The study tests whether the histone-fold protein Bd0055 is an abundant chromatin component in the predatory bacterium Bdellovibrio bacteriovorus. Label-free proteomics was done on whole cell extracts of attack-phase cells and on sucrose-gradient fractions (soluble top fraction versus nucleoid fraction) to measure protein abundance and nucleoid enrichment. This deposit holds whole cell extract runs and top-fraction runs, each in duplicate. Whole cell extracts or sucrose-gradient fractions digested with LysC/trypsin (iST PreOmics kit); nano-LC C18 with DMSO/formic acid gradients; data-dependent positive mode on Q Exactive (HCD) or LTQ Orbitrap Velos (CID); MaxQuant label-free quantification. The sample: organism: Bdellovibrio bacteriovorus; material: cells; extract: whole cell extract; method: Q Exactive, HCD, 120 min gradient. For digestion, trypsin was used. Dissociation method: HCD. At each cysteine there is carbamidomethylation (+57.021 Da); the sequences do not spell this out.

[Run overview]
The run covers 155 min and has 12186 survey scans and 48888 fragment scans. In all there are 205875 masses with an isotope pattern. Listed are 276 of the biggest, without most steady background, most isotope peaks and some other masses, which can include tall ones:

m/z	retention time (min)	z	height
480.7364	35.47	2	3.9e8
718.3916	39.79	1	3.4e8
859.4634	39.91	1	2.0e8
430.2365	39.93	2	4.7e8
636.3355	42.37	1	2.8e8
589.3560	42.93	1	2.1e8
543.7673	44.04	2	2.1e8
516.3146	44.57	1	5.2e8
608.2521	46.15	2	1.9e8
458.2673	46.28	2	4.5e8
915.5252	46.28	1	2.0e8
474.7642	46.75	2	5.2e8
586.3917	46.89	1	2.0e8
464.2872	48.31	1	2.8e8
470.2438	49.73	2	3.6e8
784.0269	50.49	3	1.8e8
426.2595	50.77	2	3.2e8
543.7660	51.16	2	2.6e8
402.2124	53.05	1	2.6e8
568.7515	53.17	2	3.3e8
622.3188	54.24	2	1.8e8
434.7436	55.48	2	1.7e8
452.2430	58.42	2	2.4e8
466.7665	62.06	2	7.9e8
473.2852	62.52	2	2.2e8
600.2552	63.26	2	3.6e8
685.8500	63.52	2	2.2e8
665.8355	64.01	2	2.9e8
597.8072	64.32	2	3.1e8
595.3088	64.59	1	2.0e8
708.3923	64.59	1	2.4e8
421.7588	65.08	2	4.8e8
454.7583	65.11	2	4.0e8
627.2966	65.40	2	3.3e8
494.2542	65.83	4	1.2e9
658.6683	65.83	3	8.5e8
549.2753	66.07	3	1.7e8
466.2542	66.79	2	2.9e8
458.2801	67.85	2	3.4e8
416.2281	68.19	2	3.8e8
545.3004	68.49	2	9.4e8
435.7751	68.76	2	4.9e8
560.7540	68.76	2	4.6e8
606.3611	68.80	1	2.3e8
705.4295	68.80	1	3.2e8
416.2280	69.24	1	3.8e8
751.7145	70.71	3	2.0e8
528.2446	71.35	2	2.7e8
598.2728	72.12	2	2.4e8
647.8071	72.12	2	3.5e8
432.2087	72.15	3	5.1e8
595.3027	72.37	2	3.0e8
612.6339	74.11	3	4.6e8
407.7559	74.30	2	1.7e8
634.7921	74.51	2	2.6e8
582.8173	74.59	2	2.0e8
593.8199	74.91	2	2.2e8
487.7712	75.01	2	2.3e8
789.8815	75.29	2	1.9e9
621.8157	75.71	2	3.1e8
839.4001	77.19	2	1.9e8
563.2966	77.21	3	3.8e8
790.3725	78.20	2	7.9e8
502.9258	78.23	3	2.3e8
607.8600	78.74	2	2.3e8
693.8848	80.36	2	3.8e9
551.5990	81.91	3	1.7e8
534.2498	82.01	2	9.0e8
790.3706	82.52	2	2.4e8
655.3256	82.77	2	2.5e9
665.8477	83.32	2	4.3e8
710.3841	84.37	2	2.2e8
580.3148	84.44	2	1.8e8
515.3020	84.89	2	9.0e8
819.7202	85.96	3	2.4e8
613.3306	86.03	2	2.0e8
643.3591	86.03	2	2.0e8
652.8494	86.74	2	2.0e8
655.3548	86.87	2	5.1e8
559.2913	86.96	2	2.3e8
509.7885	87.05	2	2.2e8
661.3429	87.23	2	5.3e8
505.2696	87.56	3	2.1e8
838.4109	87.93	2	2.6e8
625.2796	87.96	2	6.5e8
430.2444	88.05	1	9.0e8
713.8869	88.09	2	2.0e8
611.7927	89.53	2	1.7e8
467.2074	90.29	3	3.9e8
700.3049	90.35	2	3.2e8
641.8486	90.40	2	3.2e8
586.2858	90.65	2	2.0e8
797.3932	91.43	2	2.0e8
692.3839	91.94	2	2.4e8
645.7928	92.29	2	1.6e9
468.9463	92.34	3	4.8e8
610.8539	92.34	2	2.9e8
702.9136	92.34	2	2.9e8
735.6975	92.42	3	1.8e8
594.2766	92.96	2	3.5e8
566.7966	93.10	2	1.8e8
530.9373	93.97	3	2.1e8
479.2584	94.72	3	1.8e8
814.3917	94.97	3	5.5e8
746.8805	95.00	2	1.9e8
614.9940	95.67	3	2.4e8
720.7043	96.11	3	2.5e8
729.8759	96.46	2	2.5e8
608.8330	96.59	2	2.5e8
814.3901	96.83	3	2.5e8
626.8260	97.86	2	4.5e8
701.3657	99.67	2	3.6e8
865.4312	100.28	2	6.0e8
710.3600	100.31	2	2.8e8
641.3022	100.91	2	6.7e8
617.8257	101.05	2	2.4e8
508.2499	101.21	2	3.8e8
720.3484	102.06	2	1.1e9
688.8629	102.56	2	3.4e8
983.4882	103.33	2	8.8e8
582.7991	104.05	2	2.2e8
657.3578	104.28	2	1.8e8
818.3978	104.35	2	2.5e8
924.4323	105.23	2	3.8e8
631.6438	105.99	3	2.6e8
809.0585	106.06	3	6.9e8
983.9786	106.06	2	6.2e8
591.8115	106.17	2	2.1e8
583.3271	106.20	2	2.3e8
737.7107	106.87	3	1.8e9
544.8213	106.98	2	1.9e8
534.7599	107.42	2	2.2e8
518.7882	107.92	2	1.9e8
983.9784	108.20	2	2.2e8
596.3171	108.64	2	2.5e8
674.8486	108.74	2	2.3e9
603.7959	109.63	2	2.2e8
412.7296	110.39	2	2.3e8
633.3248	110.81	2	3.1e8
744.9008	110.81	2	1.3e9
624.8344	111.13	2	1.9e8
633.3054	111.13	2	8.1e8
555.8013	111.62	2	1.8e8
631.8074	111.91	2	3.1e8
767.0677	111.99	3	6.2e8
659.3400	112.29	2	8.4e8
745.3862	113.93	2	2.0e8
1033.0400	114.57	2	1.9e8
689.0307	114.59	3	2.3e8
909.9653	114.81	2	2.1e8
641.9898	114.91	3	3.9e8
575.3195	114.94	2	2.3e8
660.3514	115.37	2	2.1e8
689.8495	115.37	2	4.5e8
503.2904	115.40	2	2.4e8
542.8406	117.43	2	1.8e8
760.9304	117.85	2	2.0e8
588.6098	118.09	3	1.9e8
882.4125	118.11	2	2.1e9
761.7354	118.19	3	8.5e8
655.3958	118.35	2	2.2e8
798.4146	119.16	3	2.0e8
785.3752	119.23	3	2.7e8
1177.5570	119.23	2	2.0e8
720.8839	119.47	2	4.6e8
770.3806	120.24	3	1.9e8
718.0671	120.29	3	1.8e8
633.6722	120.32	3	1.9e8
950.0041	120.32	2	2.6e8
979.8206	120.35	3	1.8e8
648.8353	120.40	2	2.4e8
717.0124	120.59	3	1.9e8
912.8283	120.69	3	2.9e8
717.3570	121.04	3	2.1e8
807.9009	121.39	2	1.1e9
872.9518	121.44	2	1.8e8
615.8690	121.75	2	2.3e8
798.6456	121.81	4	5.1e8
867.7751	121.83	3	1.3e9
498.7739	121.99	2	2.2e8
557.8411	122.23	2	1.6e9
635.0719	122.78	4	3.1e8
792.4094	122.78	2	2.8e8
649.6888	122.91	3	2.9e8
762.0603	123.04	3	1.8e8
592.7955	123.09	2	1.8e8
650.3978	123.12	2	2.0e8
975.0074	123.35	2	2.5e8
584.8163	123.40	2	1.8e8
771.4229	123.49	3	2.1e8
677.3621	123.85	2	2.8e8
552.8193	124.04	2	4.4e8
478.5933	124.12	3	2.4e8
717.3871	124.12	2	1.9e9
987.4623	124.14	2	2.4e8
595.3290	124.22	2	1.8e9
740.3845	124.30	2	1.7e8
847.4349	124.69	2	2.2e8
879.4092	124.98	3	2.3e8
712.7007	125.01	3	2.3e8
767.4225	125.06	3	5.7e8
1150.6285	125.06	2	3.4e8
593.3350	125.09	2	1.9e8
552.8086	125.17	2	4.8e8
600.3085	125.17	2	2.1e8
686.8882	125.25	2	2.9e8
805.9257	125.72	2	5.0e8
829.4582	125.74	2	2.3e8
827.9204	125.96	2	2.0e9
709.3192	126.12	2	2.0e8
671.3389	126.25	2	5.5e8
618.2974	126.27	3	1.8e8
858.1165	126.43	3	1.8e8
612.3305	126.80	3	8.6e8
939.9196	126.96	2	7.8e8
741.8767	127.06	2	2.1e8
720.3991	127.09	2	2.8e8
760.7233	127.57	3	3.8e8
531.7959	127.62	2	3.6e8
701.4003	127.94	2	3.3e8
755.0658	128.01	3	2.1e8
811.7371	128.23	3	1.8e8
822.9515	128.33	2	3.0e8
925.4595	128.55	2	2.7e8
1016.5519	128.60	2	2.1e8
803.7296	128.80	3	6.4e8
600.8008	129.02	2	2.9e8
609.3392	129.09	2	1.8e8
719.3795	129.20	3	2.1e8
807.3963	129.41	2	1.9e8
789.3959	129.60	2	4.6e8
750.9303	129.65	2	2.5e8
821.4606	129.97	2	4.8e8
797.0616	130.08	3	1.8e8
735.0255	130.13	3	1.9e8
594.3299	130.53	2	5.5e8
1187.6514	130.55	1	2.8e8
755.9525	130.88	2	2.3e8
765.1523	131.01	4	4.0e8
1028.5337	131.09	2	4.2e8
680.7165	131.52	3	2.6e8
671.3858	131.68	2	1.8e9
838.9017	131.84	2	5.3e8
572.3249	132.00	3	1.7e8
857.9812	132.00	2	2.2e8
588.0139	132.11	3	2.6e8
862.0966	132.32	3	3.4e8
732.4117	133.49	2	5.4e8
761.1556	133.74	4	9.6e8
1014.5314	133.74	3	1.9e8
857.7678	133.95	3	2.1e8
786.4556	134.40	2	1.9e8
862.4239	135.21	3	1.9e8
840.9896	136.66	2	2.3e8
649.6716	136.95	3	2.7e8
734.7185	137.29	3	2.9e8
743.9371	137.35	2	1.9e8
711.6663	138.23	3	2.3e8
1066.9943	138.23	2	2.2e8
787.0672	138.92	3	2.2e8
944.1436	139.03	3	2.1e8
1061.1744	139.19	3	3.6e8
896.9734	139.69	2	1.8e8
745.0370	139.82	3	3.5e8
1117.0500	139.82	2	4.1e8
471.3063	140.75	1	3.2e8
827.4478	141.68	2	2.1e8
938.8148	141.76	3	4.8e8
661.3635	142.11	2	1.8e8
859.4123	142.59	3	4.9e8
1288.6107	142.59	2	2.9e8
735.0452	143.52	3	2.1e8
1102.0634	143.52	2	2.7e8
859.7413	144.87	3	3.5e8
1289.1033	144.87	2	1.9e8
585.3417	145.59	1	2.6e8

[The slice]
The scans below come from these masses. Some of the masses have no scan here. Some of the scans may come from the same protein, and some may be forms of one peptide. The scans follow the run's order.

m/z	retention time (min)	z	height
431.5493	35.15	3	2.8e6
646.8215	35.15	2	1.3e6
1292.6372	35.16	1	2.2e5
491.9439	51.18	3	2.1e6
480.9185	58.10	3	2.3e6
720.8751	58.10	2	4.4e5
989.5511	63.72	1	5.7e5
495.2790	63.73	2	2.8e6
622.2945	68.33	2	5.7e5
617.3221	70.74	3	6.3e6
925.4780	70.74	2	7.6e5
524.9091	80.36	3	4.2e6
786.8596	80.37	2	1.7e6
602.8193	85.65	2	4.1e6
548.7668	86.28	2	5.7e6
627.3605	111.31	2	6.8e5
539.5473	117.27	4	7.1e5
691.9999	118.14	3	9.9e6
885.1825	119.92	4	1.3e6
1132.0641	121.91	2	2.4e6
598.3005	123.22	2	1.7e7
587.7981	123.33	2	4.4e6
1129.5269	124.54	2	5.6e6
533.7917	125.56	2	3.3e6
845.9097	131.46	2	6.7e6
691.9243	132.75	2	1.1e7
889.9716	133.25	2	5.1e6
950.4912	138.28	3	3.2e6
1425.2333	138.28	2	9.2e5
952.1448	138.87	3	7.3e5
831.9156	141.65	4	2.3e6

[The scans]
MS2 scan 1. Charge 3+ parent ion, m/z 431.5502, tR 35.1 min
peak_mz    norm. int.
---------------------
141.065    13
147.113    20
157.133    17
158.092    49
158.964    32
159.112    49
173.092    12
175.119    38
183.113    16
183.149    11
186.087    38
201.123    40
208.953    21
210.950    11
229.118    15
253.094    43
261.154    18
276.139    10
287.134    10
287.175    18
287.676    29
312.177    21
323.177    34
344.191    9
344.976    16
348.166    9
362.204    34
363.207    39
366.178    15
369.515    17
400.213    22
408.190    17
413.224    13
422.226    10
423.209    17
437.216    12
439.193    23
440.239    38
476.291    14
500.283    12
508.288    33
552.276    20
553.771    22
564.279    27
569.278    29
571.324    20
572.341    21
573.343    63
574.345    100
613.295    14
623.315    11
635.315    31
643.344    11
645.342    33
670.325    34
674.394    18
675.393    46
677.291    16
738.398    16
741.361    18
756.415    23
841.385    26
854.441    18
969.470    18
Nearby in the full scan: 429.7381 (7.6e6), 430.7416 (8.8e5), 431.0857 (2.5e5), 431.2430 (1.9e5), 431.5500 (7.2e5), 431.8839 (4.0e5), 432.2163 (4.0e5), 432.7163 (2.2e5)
Fragment matches: y1 +R (175.119), y2 +H (312.177), y3 +Q (440.239), y4 +E (569.278), y5 +T (670.325), y6 +A (741.361), y7 +L (854.441), y8 +D (969.470), y9^2 +H (553.771), y9^3 (369.515), b4 (439.193), b5 +L (552.276), b6 +A (623.315), y1-17 (158.092), y3-18 (422.226), y3-17 (423.209), y4-18^2 (276.139), a2 (159.112), internal HDL (366.178), internal HDLA (437.216)
Candidate sequences:
1. SVHDLATEQHR 0.99

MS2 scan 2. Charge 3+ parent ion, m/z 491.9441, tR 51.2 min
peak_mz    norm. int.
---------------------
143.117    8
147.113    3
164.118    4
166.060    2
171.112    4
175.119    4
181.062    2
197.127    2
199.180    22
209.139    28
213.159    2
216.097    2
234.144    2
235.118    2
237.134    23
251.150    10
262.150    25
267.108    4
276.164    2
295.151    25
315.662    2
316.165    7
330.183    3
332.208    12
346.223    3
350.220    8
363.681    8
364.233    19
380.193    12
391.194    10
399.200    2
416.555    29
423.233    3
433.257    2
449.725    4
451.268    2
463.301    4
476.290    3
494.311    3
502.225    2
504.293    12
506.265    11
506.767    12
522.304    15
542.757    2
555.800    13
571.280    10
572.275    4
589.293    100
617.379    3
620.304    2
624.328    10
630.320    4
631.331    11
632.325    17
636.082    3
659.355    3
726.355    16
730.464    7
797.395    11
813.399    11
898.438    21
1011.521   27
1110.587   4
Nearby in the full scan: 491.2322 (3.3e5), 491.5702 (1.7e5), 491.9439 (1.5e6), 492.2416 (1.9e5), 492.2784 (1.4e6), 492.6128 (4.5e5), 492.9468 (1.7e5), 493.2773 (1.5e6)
Fragment matches: y1 +R (175.119), y2 +S (262.150), y3 +E (391.194), y5 +PT (589.293), y5^2 (295.151), y6 +H (726.355), y6^2 (363.681), y7 +A (797.395), y7^2 (399.200), y8 +T (898.438), y8^2 (449.725), y9 +L (1011.521), y9^2 (506.265), y10 +V (1110.587), y10^2 (555.800), y11^2 +H (624.328), y11^3 (416.555), b3 +IIH (364.233), b4 +V (463.301), y5-18 (571.280), y5-17 (572.275), b3-18 (346.223), b7-18 (730.464), a2 (199.180), internal HV-28 (209.139), internal VL (213.159), internal HP (235.118), internal HV (237.134), internal IH (251.150), internal IHV (350.220), internal LTAH (423.233), internal HVLT (451.268), y9^2 iso1 (506.767)
Candidate sequences:
1. IIHVLTAHPTESR 0.99

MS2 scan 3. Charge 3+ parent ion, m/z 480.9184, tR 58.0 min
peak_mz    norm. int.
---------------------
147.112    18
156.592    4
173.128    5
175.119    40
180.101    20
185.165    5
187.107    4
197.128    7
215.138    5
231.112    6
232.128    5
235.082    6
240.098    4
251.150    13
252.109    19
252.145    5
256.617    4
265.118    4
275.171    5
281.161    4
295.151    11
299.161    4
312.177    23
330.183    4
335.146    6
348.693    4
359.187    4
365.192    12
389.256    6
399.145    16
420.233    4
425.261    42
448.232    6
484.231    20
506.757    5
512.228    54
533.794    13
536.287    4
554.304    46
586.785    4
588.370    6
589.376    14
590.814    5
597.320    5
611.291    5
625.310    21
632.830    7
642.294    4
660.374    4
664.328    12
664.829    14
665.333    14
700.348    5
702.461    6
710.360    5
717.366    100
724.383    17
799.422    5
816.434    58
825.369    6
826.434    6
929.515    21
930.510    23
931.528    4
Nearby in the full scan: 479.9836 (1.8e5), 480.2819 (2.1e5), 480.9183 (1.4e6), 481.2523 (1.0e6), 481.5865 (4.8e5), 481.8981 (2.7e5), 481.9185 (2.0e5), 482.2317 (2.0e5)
Fragment matches: y1 +R (175.119), y2 +H (312.177), y2^2 (156.592), y3 +L (425.261), y4 +E (554.304), y5 +Y (717.366), y5^2 (359.187), y6 +V (816.434), y7 +L (929.515), y8^2 +H (533.794), y9^2 +N (590.814), y10^2 +M(+15.99) (664.328), b4 (512.228), b4^2 (256.617), b5 +L (625.310), b6 +V (724.383), y2-17 (295.151), y4-18 (536.287), b2-64 (197.128), b4-64 (448.232), a4 (484.231), a5 (597.320), internal HL (251.150), internal NH (252.109), internal NHL (365.192), internal M(+15.99)NH (399.145), y10^2 iso1 (664.829), y10^2 iso2 (665.333), y7 iso1 (930.510)
Candidate sequences:
1. IM(+15.99)NHLVYELHR 0.99

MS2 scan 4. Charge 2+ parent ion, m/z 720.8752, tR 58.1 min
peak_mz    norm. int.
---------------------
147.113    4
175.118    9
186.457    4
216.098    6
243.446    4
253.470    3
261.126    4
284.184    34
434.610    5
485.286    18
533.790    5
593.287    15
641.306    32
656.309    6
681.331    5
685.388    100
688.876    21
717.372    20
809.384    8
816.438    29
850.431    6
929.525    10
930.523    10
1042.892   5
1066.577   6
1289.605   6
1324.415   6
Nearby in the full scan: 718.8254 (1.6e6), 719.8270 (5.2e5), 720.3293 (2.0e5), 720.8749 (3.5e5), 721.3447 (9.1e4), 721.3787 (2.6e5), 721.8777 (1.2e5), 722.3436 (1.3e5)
The same neutral mass as scan 3, in a different charge state and at about the same time. The peaks in common include that scan's y1, y5, y6, y7 and y8^2.
Fragment matches: y1 +R (175.118), y5 (717.372), y6 +V (816.438), y7 +L (929.525), y8 +H (1066.577), y8^2 (533.790), b2 +IM(+15.99) (261.126), precursor-64^2 (688.876), y7 iso1 (930.523)
Candidate sequences:
1. IM(+15.99)NHLVYELHR 0.99

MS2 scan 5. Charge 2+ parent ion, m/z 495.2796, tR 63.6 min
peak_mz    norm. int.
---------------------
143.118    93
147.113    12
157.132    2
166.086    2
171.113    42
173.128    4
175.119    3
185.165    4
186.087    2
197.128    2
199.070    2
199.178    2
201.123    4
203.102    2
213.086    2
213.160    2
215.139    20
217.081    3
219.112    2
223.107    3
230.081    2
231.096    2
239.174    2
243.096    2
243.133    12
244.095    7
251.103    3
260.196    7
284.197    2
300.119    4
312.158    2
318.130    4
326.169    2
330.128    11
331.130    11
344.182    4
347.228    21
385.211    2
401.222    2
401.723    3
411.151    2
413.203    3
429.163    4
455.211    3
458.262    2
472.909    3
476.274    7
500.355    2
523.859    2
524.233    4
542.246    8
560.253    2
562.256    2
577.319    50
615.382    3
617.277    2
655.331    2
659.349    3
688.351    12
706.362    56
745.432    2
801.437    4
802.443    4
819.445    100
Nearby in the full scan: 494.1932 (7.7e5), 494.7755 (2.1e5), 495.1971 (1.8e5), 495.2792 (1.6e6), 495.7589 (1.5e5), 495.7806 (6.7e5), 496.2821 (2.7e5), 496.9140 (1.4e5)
Fragment matches: y1 +K (147.113), y2 +L (260.196), y3 +S (347.228), y4 +E (476.274), y5 +T (577.319), y6 +E (706.362), y7 +L (819.445), b2 +AV (171.113), b3 +L (284.197), y4-18 (458.262), y6-18 (688.351), y7-18 (801.437), y7-18^2 (401.222), a2 (143.118), internal SL-28 (173.128), internal VL-28 (185.165), internal ES-18 (199.070), internal SL (201.123), internal ET-28 (203.102), internal ET-18 (213.086), internal VL (213.160), internal LE-28 (215.139), internal ES (217.081), internal ET (231.096), internal LE (243.133), internal TES-18 (300.119), internal TES (318.130), internal LET-18 (326.169), internal LET (344.182), y7-18 iso1 (802.443)
Candidate sequences:
1. AVLETESLK 0.90

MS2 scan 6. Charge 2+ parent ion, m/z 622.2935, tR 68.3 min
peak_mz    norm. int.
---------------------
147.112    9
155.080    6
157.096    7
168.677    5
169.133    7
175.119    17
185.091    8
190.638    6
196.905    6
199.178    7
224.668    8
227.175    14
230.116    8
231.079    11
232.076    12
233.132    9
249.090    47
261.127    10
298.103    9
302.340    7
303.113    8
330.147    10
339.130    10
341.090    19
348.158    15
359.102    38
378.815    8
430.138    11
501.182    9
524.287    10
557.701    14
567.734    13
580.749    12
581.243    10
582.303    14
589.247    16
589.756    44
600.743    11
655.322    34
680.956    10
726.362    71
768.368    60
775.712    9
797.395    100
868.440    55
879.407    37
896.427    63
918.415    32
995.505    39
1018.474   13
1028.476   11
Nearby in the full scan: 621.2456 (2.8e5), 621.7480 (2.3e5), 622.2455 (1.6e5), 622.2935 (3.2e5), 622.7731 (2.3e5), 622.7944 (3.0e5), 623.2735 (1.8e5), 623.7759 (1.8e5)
Fragment matches: y1 +R (175.119), y4 +MIY (582.303), y6 +GE (768.368), y7 +Q (896.427), y8 +V (995.505), b2 +M(+15.99)T (249.090), b3 +V (348.158), y7-17 (879.407), b2-64 (185.091), b2-18 (231.079), b3-18 (330.147)
Candidate sequences:
1. M(+15.99)TVQGEMIYR 0.99

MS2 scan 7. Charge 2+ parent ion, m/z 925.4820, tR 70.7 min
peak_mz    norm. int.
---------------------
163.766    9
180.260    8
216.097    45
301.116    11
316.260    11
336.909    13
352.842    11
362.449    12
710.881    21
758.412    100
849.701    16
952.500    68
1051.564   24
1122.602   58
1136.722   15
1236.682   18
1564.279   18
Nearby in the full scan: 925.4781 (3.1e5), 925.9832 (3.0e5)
Fragment matches: y8 (758.412), y10 +GH (952.500), y11 +V (1051.564), y12 +A (1122.602), y16^2 (710.881), b2 +TN (216.097), internal N(+0.98)GGA (301.116)
Candidate sequences:
1. TNVN(+0.98)GGAIAVGHPLGASGTR 0.90

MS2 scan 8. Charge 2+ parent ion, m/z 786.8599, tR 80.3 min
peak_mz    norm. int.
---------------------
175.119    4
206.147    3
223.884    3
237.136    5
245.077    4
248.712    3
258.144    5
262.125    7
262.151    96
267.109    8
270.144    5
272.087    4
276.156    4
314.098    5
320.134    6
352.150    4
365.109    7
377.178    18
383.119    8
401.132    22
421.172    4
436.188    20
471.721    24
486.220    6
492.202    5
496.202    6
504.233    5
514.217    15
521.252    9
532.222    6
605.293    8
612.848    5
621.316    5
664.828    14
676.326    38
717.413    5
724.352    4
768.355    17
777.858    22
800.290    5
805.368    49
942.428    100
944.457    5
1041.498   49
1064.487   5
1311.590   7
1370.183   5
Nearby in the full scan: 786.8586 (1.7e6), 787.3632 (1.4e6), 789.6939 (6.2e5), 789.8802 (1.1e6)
Fragment matches: y1 +R (175.119), y2 +S (262.151), y3 +D (377.178), y4 +D (492.202), y5 +L (605.293), y6 +A (676.326), y7 +E (805.368), y8 +H (942.428), y8^2 (471.721), y9 +V (1041.498), y9^2 (521.252), y11^2 +SL (621.316), y12^2 +S (664.828), b2 +ED (245.077), b5 +SSL (532.222), b7 +VH (768.355), b3-18 (314.098), b4-18 (401.132), b5-18 (514.217), a5 (504.233), precursor-18^2 (777.858), internal VH (237.136), internal HE (267.109)
Candidate sequences:
1. EDSSLVHEALDDSR 0.99

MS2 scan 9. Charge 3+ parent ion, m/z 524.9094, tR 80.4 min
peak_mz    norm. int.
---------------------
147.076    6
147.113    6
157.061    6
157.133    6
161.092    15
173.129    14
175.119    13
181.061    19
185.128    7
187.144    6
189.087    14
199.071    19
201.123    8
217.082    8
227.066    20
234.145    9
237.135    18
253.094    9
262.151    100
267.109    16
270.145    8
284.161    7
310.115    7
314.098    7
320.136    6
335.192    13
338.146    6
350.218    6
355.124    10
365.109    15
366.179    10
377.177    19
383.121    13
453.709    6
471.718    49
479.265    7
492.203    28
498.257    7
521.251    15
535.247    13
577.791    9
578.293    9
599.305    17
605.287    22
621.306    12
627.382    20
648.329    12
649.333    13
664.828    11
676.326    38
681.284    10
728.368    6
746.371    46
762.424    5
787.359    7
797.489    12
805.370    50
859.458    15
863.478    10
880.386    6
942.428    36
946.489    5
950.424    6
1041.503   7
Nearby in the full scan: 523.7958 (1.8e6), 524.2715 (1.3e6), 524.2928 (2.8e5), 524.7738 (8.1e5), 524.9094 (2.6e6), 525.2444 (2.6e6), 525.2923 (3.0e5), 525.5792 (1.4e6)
Same neutral mass as scan 8, in a different charge state and at about the same time. Shared peaks include that scan's y6, y7, y8, y8^2, y9, y9^2, y11^2 and y12^2.
Fragment matches: y1 +R (175.119), y2 +S (262.151), y3 +D (377.177), y4 +D (492.203), y5 +L (605.287), y6 +A (676.326), y7 +E (805.370), y8 +H (942.428), y8^2 (471.718), y9 +V (1041.503), y9^2 (521.251), y10^2 +L (577.791), y11^2 +S (621.306), y12^2 +S (664.828), y7-18 (787.359), b2-18 (227.066), b3-18 (314.098), b9-18 (950.424), a2 (217.082), internal AL-28 (157.133), internal SL-28 (173.129), internal AL (185.128), internal SL (201.123), internal VH (237.135), internal HE (267.109), internal HEA-18 (320.136), internal HEA (338.146), internal LVH (350.218), internal VHE (366.179), internal LVHE (479.265), y10^2 iso1 (578.293)
Candidate sequences:
1. EDSSLVHEALDDSR 0.99

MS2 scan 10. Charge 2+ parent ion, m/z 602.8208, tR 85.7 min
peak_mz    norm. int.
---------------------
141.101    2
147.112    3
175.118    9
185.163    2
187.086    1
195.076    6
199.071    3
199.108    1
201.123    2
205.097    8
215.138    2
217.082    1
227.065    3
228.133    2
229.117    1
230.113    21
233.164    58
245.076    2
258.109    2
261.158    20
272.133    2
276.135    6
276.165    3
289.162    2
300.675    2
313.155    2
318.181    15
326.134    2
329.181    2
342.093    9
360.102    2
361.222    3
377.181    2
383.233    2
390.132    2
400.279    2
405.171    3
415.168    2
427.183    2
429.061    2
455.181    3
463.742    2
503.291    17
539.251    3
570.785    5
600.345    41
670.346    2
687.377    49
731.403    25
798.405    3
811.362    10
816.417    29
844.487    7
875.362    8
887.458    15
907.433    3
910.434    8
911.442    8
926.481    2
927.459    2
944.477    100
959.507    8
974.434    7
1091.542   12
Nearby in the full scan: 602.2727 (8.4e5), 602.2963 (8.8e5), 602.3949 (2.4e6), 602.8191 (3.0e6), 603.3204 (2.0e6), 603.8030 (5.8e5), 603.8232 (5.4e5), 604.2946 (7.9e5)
Fragment matches: y1 +R (175.118), y2 +N (289.162), y4 +TL (503.291), y5 +P (600.345), y5^2 (300.675), y6 +S (687.377), y7 +E (816.417), y8 +A (887.458), y9 +G (944.477), y10 +F (1091.542), b2 +LF (261.158), b3 +G (318.181), y2-17 (272.133), y6-17 (670.346), y7-18 (798.405), y9-17 (927.459), y9-18^2 (463.742), a2 (233.164), internal ES-18 (199.071), internal PT (199.108), internal FG (205.097), internal TL (215.138), internal ES (217.082), internal LN (228.133), internal GAE (258.109), internal FGA (276.135), internal TLN (329.181)
Candidate sequences:
1. LFGAESPTLNR 0.70
2. IFGAESPTLNR 0.25

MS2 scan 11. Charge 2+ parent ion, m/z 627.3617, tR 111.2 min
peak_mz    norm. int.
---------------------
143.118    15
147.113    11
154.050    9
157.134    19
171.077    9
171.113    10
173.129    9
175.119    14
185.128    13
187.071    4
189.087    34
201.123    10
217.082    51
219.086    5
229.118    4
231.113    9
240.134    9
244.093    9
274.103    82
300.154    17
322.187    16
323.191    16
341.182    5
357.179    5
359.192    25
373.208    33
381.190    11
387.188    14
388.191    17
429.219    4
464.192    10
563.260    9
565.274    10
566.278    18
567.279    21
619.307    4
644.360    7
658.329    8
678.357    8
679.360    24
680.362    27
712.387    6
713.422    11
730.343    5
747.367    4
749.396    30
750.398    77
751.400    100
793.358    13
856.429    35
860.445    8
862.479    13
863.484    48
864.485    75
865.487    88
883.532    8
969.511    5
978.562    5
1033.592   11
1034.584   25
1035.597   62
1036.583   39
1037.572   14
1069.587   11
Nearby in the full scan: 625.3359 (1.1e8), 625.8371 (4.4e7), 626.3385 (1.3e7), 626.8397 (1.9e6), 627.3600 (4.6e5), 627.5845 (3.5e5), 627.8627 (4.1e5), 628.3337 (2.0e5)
Fragment matches: y1 +K (147.113), y3 +PE (373.208), y6 +LNI (713.422), y8 +GI (883.532), y10 +DA (1069.587), b2 +AL (185.128), b3 +D (300.154), b10 (978.562), b8-17 (751.400), b9-17 (864.485), a2 (157.134), internal DAG (244.093), internal LDAG (357.179)
Candidate sequences:
1. ALDAGILNIPEK 0.95

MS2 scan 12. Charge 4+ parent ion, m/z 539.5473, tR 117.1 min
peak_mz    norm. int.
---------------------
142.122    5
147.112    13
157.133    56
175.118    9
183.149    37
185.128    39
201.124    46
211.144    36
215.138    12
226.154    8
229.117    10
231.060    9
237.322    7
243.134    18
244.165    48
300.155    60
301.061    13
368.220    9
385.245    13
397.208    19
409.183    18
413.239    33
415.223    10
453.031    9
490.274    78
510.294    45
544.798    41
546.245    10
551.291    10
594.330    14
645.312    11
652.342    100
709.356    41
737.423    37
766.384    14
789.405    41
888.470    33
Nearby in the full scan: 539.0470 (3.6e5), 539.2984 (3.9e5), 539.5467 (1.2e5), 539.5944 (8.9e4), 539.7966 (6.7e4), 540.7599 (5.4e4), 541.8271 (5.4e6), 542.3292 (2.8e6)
Fragment matches: none made
Candidate sequences: not identified

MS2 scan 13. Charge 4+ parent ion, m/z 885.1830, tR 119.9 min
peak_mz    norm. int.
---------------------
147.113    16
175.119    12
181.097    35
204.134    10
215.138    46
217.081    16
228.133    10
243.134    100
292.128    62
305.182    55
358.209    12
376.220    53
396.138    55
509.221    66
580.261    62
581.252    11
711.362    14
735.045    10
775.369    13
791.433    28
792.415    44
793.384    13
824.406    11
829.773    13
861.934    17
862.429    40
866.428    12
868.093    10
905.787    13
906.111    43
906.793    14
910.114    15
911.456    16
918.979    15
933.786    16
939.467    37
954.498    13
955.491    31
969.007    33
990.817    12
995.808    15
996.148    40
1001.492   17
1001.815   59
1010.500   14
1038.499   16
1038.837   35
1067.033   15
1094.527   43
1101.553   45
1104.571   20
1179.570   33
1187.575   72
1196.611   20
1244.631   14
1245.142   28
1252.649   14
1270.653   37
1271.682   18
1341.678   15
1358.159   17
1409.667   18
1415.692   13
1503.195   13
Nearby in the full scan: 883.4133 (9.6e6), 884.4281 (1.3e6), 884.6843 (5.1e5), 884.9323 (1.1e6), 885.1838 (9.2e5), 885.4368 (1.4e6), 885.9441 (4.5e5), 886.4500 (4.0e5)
Fragment matches: none made
Candidate sequences: no peptide assigned

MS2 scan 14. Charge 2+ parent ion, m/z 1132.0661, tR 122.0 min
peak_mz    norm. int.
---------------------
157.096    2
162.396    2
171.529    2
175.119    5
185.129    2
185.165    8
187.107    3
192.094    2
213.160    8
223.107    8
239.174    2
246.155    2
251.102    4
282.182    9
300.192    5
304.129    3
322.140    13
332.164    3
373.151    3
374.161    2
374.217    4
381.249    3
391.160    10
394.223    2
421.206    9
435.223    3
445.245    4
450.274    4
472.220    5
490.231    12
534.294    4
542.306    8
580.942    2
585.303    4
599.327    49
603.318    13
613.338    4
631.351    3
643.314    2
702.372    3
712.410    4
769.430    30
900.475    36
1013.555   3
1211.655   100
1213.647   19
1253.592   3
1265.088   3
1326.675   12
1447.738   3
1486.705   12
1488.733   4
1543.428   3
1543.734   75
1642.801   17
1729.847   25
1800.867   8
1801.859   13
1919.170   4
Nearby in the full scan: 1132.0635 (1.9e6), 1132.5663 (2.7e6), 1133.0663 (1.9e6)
Fragment matches: y1 +R (175.119), y2 +A (246.155), y4 +GA (374.217), y5 +A (445.245), y6 +P (542.306), y7 +G (599.327), y8 +I (712.410), y9 +G (769.430), y10 +M (900.475), y11 +I (1013.555), y13 +PT (1211.655), y14 +D (1326.675), y15 +C (1486.705), y16 +G (1543.734), y17 +V (1642.801), y18 +S (1729.847), y19 +A (1800.867), b2 +IV (213.160), b3 +S (300.192), b5 +YA (534.294), b3-18 (282.182), b6-18 (603.318), b7-18 (702.372), a2 (185.165), internal VG (157.096), internal VS (187.107), internal SY-28 (223.107), internal SY (251.102), internal SYA-18 (304.129), internal SYA (322.140), internal VSYA (421.206), internal PTIMGI (613.338), y19 iso1 (1801.859)
Candidate sequences:
1. IVSYASVGCDPTIMGIGPAGAAR 0.99

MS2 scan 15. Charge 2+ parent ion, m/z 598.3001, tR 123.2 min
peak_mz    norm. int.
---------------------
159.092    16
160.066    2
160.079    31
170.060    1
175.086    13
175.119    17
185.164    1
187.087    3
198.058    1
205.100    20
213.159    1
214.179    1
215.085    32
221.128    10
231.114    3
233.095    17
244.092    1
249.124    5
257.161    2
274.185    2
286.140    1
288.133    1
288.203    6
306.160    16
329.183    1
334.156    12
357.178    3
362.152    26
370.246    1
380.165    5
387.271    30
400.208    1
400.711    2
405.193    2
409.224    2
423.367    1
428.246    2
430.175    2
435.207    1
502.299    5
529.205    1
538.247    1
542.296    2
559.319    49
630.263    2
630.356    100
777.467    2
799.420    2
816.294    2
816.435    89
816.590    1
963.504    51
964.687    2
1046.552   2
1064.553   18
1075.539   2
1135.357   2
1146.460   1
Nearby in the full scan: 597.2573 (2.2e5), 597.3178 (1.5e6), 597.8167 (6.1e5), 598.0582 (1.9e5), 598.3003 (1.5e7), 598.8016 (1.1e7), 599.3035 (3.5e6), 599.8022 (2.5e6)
Fragment matches: y1 +R (175.119), y2 +V (274.185), y3 +L (387.271), y4 +D (502.299), y5 +G (559.319), y6 +A (630.356), y7 +W (816.435), y8 +F (963.504), y9 +T (1064.553), b2 +MT (233.095), b3 +F (380.165), y2-17 (257.161), y3-17 (370.246), y5-17 (542.296), y7-17^2 (400.208), b2-18 (215.085), b3-18 (362.152), a2 (205.100), internal LV-28 (185.164), internal LV (213.159), internal TF-28 (221.128), internal TF-18 (231.114), internal AGD (244.092), internal TF (249.124), internal GDL (286.140), internal FW-28 (306.160), internal FW (334.156), internal AGDL (357.178), internal FWA (405.193), internal WAGD (430.175), immonium W (159.092)
Candidate sequences:
1. MTFWAGDLVR 0.99

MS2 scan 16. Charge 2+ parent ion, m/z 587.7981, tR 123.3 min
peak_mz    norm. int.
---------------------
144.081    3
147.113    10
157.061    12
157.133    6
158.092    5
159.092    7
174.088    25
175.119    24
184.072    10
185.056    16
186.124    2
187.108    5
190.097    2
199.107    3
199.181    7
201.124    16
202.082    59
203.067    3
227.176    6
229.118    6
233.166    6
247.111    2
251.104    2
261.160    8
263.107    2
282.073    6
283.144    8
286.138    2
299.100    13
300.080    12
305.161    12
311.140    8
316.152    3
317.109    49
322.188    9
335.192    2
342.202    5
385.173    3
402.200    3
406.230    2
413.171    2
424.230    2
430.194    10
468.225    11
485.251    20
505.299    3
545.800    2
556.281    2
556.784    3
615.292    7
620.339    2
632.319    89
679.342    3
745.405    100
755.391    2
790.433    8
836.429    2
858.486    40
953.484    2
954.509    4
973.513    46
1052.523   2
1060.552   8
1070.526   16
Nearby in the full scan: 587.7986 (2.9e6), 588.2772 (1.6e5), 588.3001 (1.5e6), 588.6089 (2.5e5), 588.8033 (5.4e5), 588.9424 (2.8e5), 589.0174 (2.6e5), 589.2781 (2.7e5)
Fragment matches: y1 +R (175.119), y2 +F (322.188), y3 +Y (485.251), y4 +F (632.319), y5 +I (745.405), y6 +I (858.486), y7 +D (973.513), y8 +S (1060.552), b2 +NS (202.082), b3 +D (317.109), b4 +I (430.194), y1-17 (158.092), y2-17 (305.161), y3-17 (468.225), y4-17 (615.292), b2-18 (184.072), b2-17 (185.056), b3-18 (299.100), b3-17 (300.080), b4-17 (413.171), a2 (174.088), a4 (402.200), internal II-28 (199.181), internal DI-28 (201.124), internal SD (203.067), internal II (227.176), internal DI (229.118), internal IF-28 (233.166), internal IF (261.160), internal FY-28 (283.144), internal FY (311.140), internal SDI (316.152), internal DII (342.202)
Candidate sequences:
1. NSDIIFYFR 0.99

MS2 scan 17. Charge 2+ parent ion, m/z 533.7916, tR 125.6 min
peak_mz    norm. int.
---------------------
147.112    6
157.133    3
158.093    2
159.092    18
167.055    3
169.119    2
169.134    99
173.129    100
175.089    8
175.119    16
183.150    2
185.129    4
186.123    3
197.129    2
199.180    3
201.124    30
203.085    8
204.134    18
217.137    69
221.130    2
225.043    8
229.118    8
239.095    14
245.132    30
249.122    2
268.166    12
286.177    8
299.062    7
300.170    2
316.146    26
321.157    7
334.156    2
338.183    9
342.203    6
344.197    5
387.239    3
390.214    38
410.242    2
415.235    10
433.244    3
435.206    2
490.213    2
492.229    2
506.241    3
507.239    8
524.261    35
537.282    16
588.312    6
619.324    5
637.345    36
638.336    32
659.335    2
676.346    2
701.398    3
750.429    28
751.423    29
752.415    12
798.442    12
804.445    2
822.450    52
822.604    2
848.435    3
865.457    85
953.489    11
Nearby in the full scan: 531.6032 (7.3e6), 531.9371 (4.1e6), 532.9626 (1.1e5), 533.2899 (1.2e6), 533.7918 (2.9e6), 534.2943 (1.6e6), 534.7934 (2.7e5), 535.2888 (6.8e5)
Fragment matches: y1 +K (147.112), y2 +G (204.134), y3 +W (390.214), y4 +F (537.282), y5 +T (638.336), y7 +AL (822.450), y8 +M (953.489), b2 +LM (245.132), y2-18 (186.123), y7-18 (804.445), a2 (217.137), internal ALT-18 (268.166), internal ALT (286.177), internal ALTF (433.244), immonium W (159.092)
Candidate sequences:
1. LMALTFWGK 0.99

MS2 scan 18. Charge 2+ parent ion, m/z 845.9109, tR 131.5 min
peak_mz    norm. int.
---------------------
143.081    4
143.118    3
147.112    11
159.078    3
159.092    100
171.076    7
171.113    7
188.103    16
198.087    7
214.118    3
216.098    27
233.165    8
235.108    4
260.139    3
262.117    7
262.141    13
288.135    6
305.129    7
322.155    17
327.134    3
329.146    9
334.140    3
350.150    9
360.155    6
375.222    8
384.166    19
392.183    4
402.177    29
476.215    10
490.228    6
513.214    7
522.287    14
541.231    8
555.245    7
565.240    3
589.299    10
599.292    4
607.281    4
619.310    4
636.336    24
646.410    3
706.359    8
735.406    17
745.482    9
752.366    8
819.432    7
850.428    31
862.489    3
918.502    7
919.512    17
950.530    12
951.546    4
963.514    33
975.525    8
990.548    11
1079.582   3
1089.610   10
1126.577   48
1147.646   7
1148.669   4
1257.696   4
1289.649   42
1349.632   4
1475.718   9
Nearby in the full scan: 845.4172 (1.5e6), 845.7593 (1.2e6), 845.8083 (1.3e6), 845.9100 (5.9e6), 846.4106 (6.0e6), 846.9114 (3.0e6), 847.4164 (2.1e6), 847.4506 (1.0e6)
Fragment matches: y1 +K (147.112), y2 +D (262.141), y3 +I (375.222), y4 +F (522.287), y5 +N (636.336), y6 +V (735.406), y7 +D (850.428), y8 +I (963.514), y9 +Y (1126.577), y10 +Y (1289.649), y11 +W (1475.718), b2 +NT (216.098), b3 +W (402.177), b4 +Y (565.240), y5-17 (619.310), b2-18 (198.087), b3-18 (384.166), a2 (188.103), internal VN (214.118), internal TW-28 (260.139), internal NF (262.117), internal TW (288.135), internal WY-28 (322.155), internal YY (327.134), internal DVN (329.146), internal WY (350.150), internal YID (392.183), internal DVNF (476.215), internal NFID (490.228), internal WYY (513.214), internal YYID (555.245), immonium W (159.092)
Candidate sequences:
1. NTWYYIDVNFIDK 0.99

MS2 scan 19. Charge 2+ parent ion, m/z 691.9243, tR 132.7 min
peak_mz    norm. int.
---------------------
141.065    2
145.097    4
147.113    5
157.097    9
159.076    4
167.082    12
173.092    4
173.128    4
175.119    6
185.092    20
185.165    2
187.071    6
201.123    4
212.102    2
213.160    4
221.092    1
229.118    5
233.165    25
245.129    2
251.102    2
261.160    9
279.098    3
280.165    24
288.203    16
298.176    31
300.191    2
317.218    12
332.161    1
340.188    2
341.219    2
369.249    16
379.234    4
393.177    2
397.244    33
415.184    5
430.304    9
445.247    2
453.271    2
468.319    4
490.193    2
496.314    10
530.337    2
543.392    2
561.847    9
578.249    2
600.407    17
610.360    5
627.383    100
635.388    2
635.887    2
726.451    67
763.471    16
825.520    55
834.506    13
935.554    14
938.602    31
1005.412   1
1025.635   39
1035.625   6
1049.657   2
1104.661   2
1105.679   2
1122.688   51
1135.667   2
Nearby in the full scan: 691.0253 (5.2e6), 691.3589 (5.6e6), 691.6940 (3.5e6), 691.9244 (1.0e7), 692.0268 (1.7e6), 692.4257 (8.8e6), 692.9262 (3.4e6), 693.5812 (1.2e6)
Fragment matches: y1 +R (175.119), y2 +I (288.203), y5 +PLE (627.383), y6 +V (726.451), y7 +V (825.520), y8 +L (938.602), y9 +S (1025.635), y10 +P (1122.688), y10^2 (561.847), y11^2 +F (635.388), b2 +IF (261.160), b4 +PS (445.247), y5-17 (610.360), a2 (233.165), internal PS-28 (157.097), internal PS-18 (167.082), internal SL-28 (173.128), internal PS (185.092), internal LV-28 (185.165), internal SL (201.123), internal LV (213.160), internal FP (245.129), internal PSL-18 (280.165), internal PSL (298.176), internal SLV (300.191), internal FPS (332.161), internal PLE (340.188), internal PSLV (397.244), internal PLEI (453.271), internal PSLVV (496.314), y11^2 iso1 (635.887)
Candidate sequences:
1. IFPSLVVPLEIR 0.99
Probably mixed in: ADIDYGTAESLTAYGIIGLK (3+), giving y1 (147.113), b2 (187.071), y3 (317.218), b4 (415.184), y4 (430.304), b5 (578.249), y6 (600.407), y7 (763.471), y8 (834.506), y9 (935.554), y11 (1135.667)

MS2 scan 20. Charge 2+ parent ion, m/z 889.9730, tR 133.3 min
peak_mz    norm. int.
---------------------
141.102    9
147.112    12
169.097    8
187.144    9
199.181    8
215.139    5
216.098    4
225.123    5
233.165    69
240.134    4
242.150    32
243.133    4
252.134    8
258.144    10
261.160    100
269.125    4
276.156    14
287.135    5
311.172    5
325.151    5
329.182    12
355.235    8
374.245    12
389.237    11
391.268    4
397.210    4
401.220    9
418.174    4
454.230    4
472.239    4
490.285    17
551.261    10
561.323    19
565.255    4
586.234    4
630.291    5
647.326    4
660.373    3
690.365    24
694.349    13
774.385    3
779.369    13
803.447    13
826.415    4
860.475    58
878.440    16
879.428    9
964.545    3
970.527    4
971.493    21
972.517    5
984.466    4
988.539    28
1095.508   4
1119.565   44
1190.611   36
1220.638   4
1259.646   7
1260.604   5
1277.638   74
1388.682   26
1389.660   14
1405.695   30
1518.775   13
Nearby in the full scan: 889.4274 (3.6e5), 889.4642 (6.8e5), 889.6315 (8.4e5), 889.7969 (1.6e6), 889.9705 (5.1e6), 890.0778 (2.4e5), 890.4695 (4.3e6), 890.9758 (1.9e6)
Fragment matches: y1 +K (147.112), y2 +E (276.156), y3 +I (389.237), y4 +T (490.285), y5 +A (561.323), y6 +E (690.365), y7 +L (803.447), y8 +G (860.475), y9 +Q (988.539), y10 +M (1119.565), y11 +A (1190.611), y12 +S (1277.638), y13 +Q (1405.695), y14 +I (1518.775), b2 +FL (261.160), b3 +I (374.245), b6 +QSA (660.373), y2-18 (258.144), y9-18 (970.527), y9-17 (971.493), y12-18 (1259.646), y12-17 (1260.604), y13-17 (1388.682), y13-18^2 (694.349), b7-17 (774.385), a2 (233.165), internal TI-28 (187.144), internal TI (215.139), internal QS (216.098), internal LE-18 (225.123), internal IQ (242.150), internal LE (243.133), internal QSA-18 (269.125), internal QSA (287.135), internal IQS-18 (311.172), internal IQS (329.182), internal LIQ (355.235), internal QSAM (418.174)
Candidate sequences:
1. FLIQSAMQGLEATIEK 0.99

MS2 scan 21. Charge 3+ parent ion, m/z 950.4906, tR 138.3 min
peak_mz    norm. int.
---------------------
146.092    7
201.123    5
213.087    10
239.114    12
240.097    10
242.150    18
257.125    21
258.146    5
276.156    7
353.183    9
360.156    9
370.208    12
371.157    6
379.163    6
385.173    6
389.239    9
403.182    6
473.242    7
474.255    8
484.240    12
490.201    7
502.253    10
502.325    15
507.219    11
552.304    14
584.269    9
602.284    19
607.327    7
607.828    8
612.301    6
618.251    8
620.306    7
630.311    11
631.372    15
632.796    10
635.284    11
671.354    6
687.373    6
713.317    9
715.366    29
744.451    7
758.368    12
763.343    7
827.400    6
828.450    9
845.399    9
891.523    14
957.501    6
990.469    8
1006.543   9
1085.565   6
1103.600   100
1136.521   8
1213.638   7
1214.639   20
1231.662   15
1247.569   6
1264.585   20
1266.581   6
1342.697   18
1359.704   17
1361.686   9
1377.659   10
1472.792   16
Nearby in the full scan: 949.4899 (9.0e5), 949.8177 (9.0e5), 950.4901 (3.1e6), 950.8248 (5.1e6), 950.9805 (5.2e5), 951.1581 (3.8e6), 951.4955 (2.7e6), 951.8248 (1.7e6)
Fragment matches: y2 +EK (276.156), y3 +I (389.239), y4 +L (502.325), y5 +E (631.372), y6 +L (744.451), y7 +F (891.523), y8 +D (1006.543), y9 +P (1103.600), y9^2 (552.304), y10 +Q (1231.662), y11 +Q (1359.704), y12 +L (1472.792), b2 +LS (201.123), b4 +DS (403.182), b5 +V (502.253), b6 +Q (630.311), b7 +Q (758.368), b8 +S (845.399), b10 +YQ (1136.521), b11 +Q (1264.585), b12 +I (1377.659), y2-18 (258.146), y10-18 (1213.638), y10-17 (1214.639), y10-18^2 (607.327), y10-17^2 (607.828), y11-17 (1342.697), y11-18^2 (671.354), b4-18 (385.173), b5-18 (484.240), b6-18 (612.301), b8-18 (827.400), b9-18 (990.469), b11-17 (1247.569), a5 (474.255), internal PD (213.087), internal QI (242.150), internal QQ (257.125), internal PDF (360.156), internal QQI (370.208), internal QSY (379.163), internal PDFL (473.242), internal QQSY (507.219), internal PDFLE (602.284), internal PDFLEL (715.366)
Candidate sequences:
1. LSDSVQQSYQQILQQPDFLELIEK 0.99

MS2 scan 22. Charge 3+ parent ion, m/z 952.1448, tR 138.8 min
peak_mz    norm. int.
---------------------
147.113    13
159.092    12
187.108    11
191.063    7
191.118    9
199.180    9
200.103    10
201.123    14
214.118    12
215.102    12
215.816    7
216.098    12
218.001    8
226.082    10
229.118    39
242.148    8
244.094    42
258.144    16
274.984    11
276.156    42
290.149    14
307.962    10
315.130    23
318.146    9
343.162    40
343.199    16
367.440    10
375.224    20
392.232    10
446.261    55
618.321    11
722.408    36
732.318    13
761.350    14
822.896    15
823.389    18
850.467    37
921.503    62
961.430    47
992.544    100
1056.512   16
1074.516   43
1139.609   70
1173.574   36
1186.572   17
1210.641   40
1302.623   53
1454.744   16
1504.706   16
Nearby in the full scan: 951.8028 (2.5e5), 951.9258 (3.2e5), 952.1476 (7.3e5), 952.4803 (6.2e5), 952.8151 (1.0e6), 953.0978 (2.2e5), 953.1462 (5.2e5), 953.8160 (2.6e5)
Fragment matches: y1 +K (147.113), y2 +E (276.156), y3 +V (375.224), y4 +A (446.261), y6 +YL (722.408), y7 +Q (850.467), y8 +A (921.503), y9 +A (992.544), y10 +F (1139.609), y11 +A (1210.641), b3 +AGL (242.148), b4 +T (343.199), b9 (961.430), b10 +L (1074.516), b11 +V (1173.574), b12 +E (1302.623), y2-18 (258.144), b10-18 (1056.512), internal AQ (200.103), internal LD-28 (201.123), internal VN (214.118), internal DQ-28 (216.098), internal LD (229.118), internal DQ (244.094), internal AFA (290.149), internal NEA (315.130), internal EVN (343.162)
Candidate sequences:
1. AGLTLDQM(+15.99)DLVEVNEAFAAQYLAVEK 0.99

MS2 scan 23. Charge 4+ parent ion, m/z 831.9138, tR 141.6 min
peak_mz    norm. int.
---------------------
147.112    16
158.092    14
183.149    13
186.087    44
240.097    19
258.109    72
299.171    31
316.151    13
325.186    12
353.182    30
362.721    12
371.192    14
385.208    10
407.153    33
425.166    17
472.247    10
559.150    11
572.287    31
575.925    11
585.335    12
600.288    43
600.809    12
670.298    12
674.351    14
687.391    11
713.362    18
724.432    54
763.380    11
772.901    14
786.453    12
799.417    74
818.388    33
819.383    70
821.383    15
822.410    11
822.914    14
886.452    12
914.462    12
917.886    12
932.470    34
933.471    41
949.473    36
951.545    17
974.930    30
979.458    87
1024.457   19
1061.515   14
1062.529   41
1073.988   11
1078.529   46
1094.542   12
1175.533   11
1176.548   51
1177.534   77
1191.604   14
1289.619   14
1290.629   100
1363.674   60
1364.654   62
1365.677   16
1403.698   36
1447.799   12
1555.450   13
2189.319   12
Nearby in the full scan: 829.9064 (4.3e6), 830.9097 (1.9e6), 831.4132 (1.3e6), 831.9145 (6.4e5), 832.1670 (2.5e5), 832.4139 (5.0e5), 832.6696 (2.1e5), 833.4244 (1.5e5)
Fragment matches: none made
Candidate sequences: unassigned

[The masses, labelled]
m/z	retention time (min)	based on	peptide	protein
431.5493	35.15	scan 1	SVHDLATEQHR	ppc
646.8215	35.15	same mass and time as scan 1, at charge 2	SVHDLATEQHR	ppc
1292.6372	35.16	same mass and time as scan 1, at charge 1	SVHDLATEQHR	ppc
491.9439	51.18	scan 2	IIHVLTAHPTESR	ppc
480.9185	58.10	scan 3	IM(+15.99)NHLVYELHR	atoB
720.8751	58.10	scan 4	IM(+15.99)NHLVYELHR	atoB
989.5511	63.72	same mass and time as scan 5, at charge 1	AVLETESLK	-
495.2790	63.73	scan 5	AVLETESLK	-
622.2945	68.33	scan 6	M(+15.99)TVQGEMIYR	ppc
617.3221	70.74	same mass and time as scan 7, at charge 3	TNVN(+0.98)GGAIAVGHPLGASGTR	atoB
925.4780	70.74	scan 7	TNVN(+0.98)GGAIAVGHPLGASGTR	atoB
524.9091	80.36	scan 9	EDSSLVHEALDDSR	ppc
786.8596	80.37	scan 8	EDSSLVHEALDDSR	ppc
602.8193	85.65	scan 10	LFGAESPTLNR (I or L uncertain)	ppc
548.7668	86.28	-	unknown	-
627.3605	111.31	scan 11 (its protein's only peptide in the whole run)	ALDAGILNIPEK	Cytochrome c domain-containing protein (Q6MIF2) (rests on one peptide)
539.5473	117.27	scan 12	unknown	-
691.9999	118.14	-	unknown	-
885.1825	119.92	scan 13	unknown	-
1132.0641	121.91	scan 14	IVSYASVGCDPTIMGIGPAGAAR	atoB
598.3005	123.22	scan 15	MTFWAGDLVR	nuoL
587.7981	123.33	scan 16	NSDIIFYFR	ppc
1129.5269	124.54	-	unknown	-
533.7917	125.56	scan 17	LMALTFWGK	nuoL
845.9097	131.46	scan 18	NTWYYIDVNFIDK	nuoL
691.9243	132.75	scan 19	IFPSLVVPLEIR	ppc
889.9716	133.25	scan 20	FLIQSAMQGLEATIEK	ppc
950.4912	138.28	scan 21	LSDSVQQSYQQILQQPDFLELIEK	ppc
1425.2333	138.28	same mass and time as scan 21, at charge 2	LSDSVQQSYQQILQQPDFLELIEK	ppc
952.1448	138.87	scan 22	AGLTLDQM(+15.99)DLVEVNEAFAAQYLAVEK	atoB
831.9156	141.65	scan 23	unknown	-

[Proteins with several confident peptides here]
- Scans 1, 2, 6, 8, 9, 10, 16, 19, 20 and 21: 9 peptides of Phosphoenolpyruvate carboxylase (ppc, Q6MQ73). These scans cover residues 152-173, 339-360, 367-392, 507-522, 561-570 and 611-634 of its 821 residues.
- Scans 3, 4, 7, 14 and 22: 4 peptides of AtoB protein (atoB, Q6MQQ6). These scans cover residues 276-298, 304-329 and 338-368 of its 393 residues.
- Scans 15, 17 and 18: 3 peptides of NADH dehydrogenase I chain L (nuoL, Q6MGN6). These scans cover residues 439-447 and 586-608 of its 643 residues.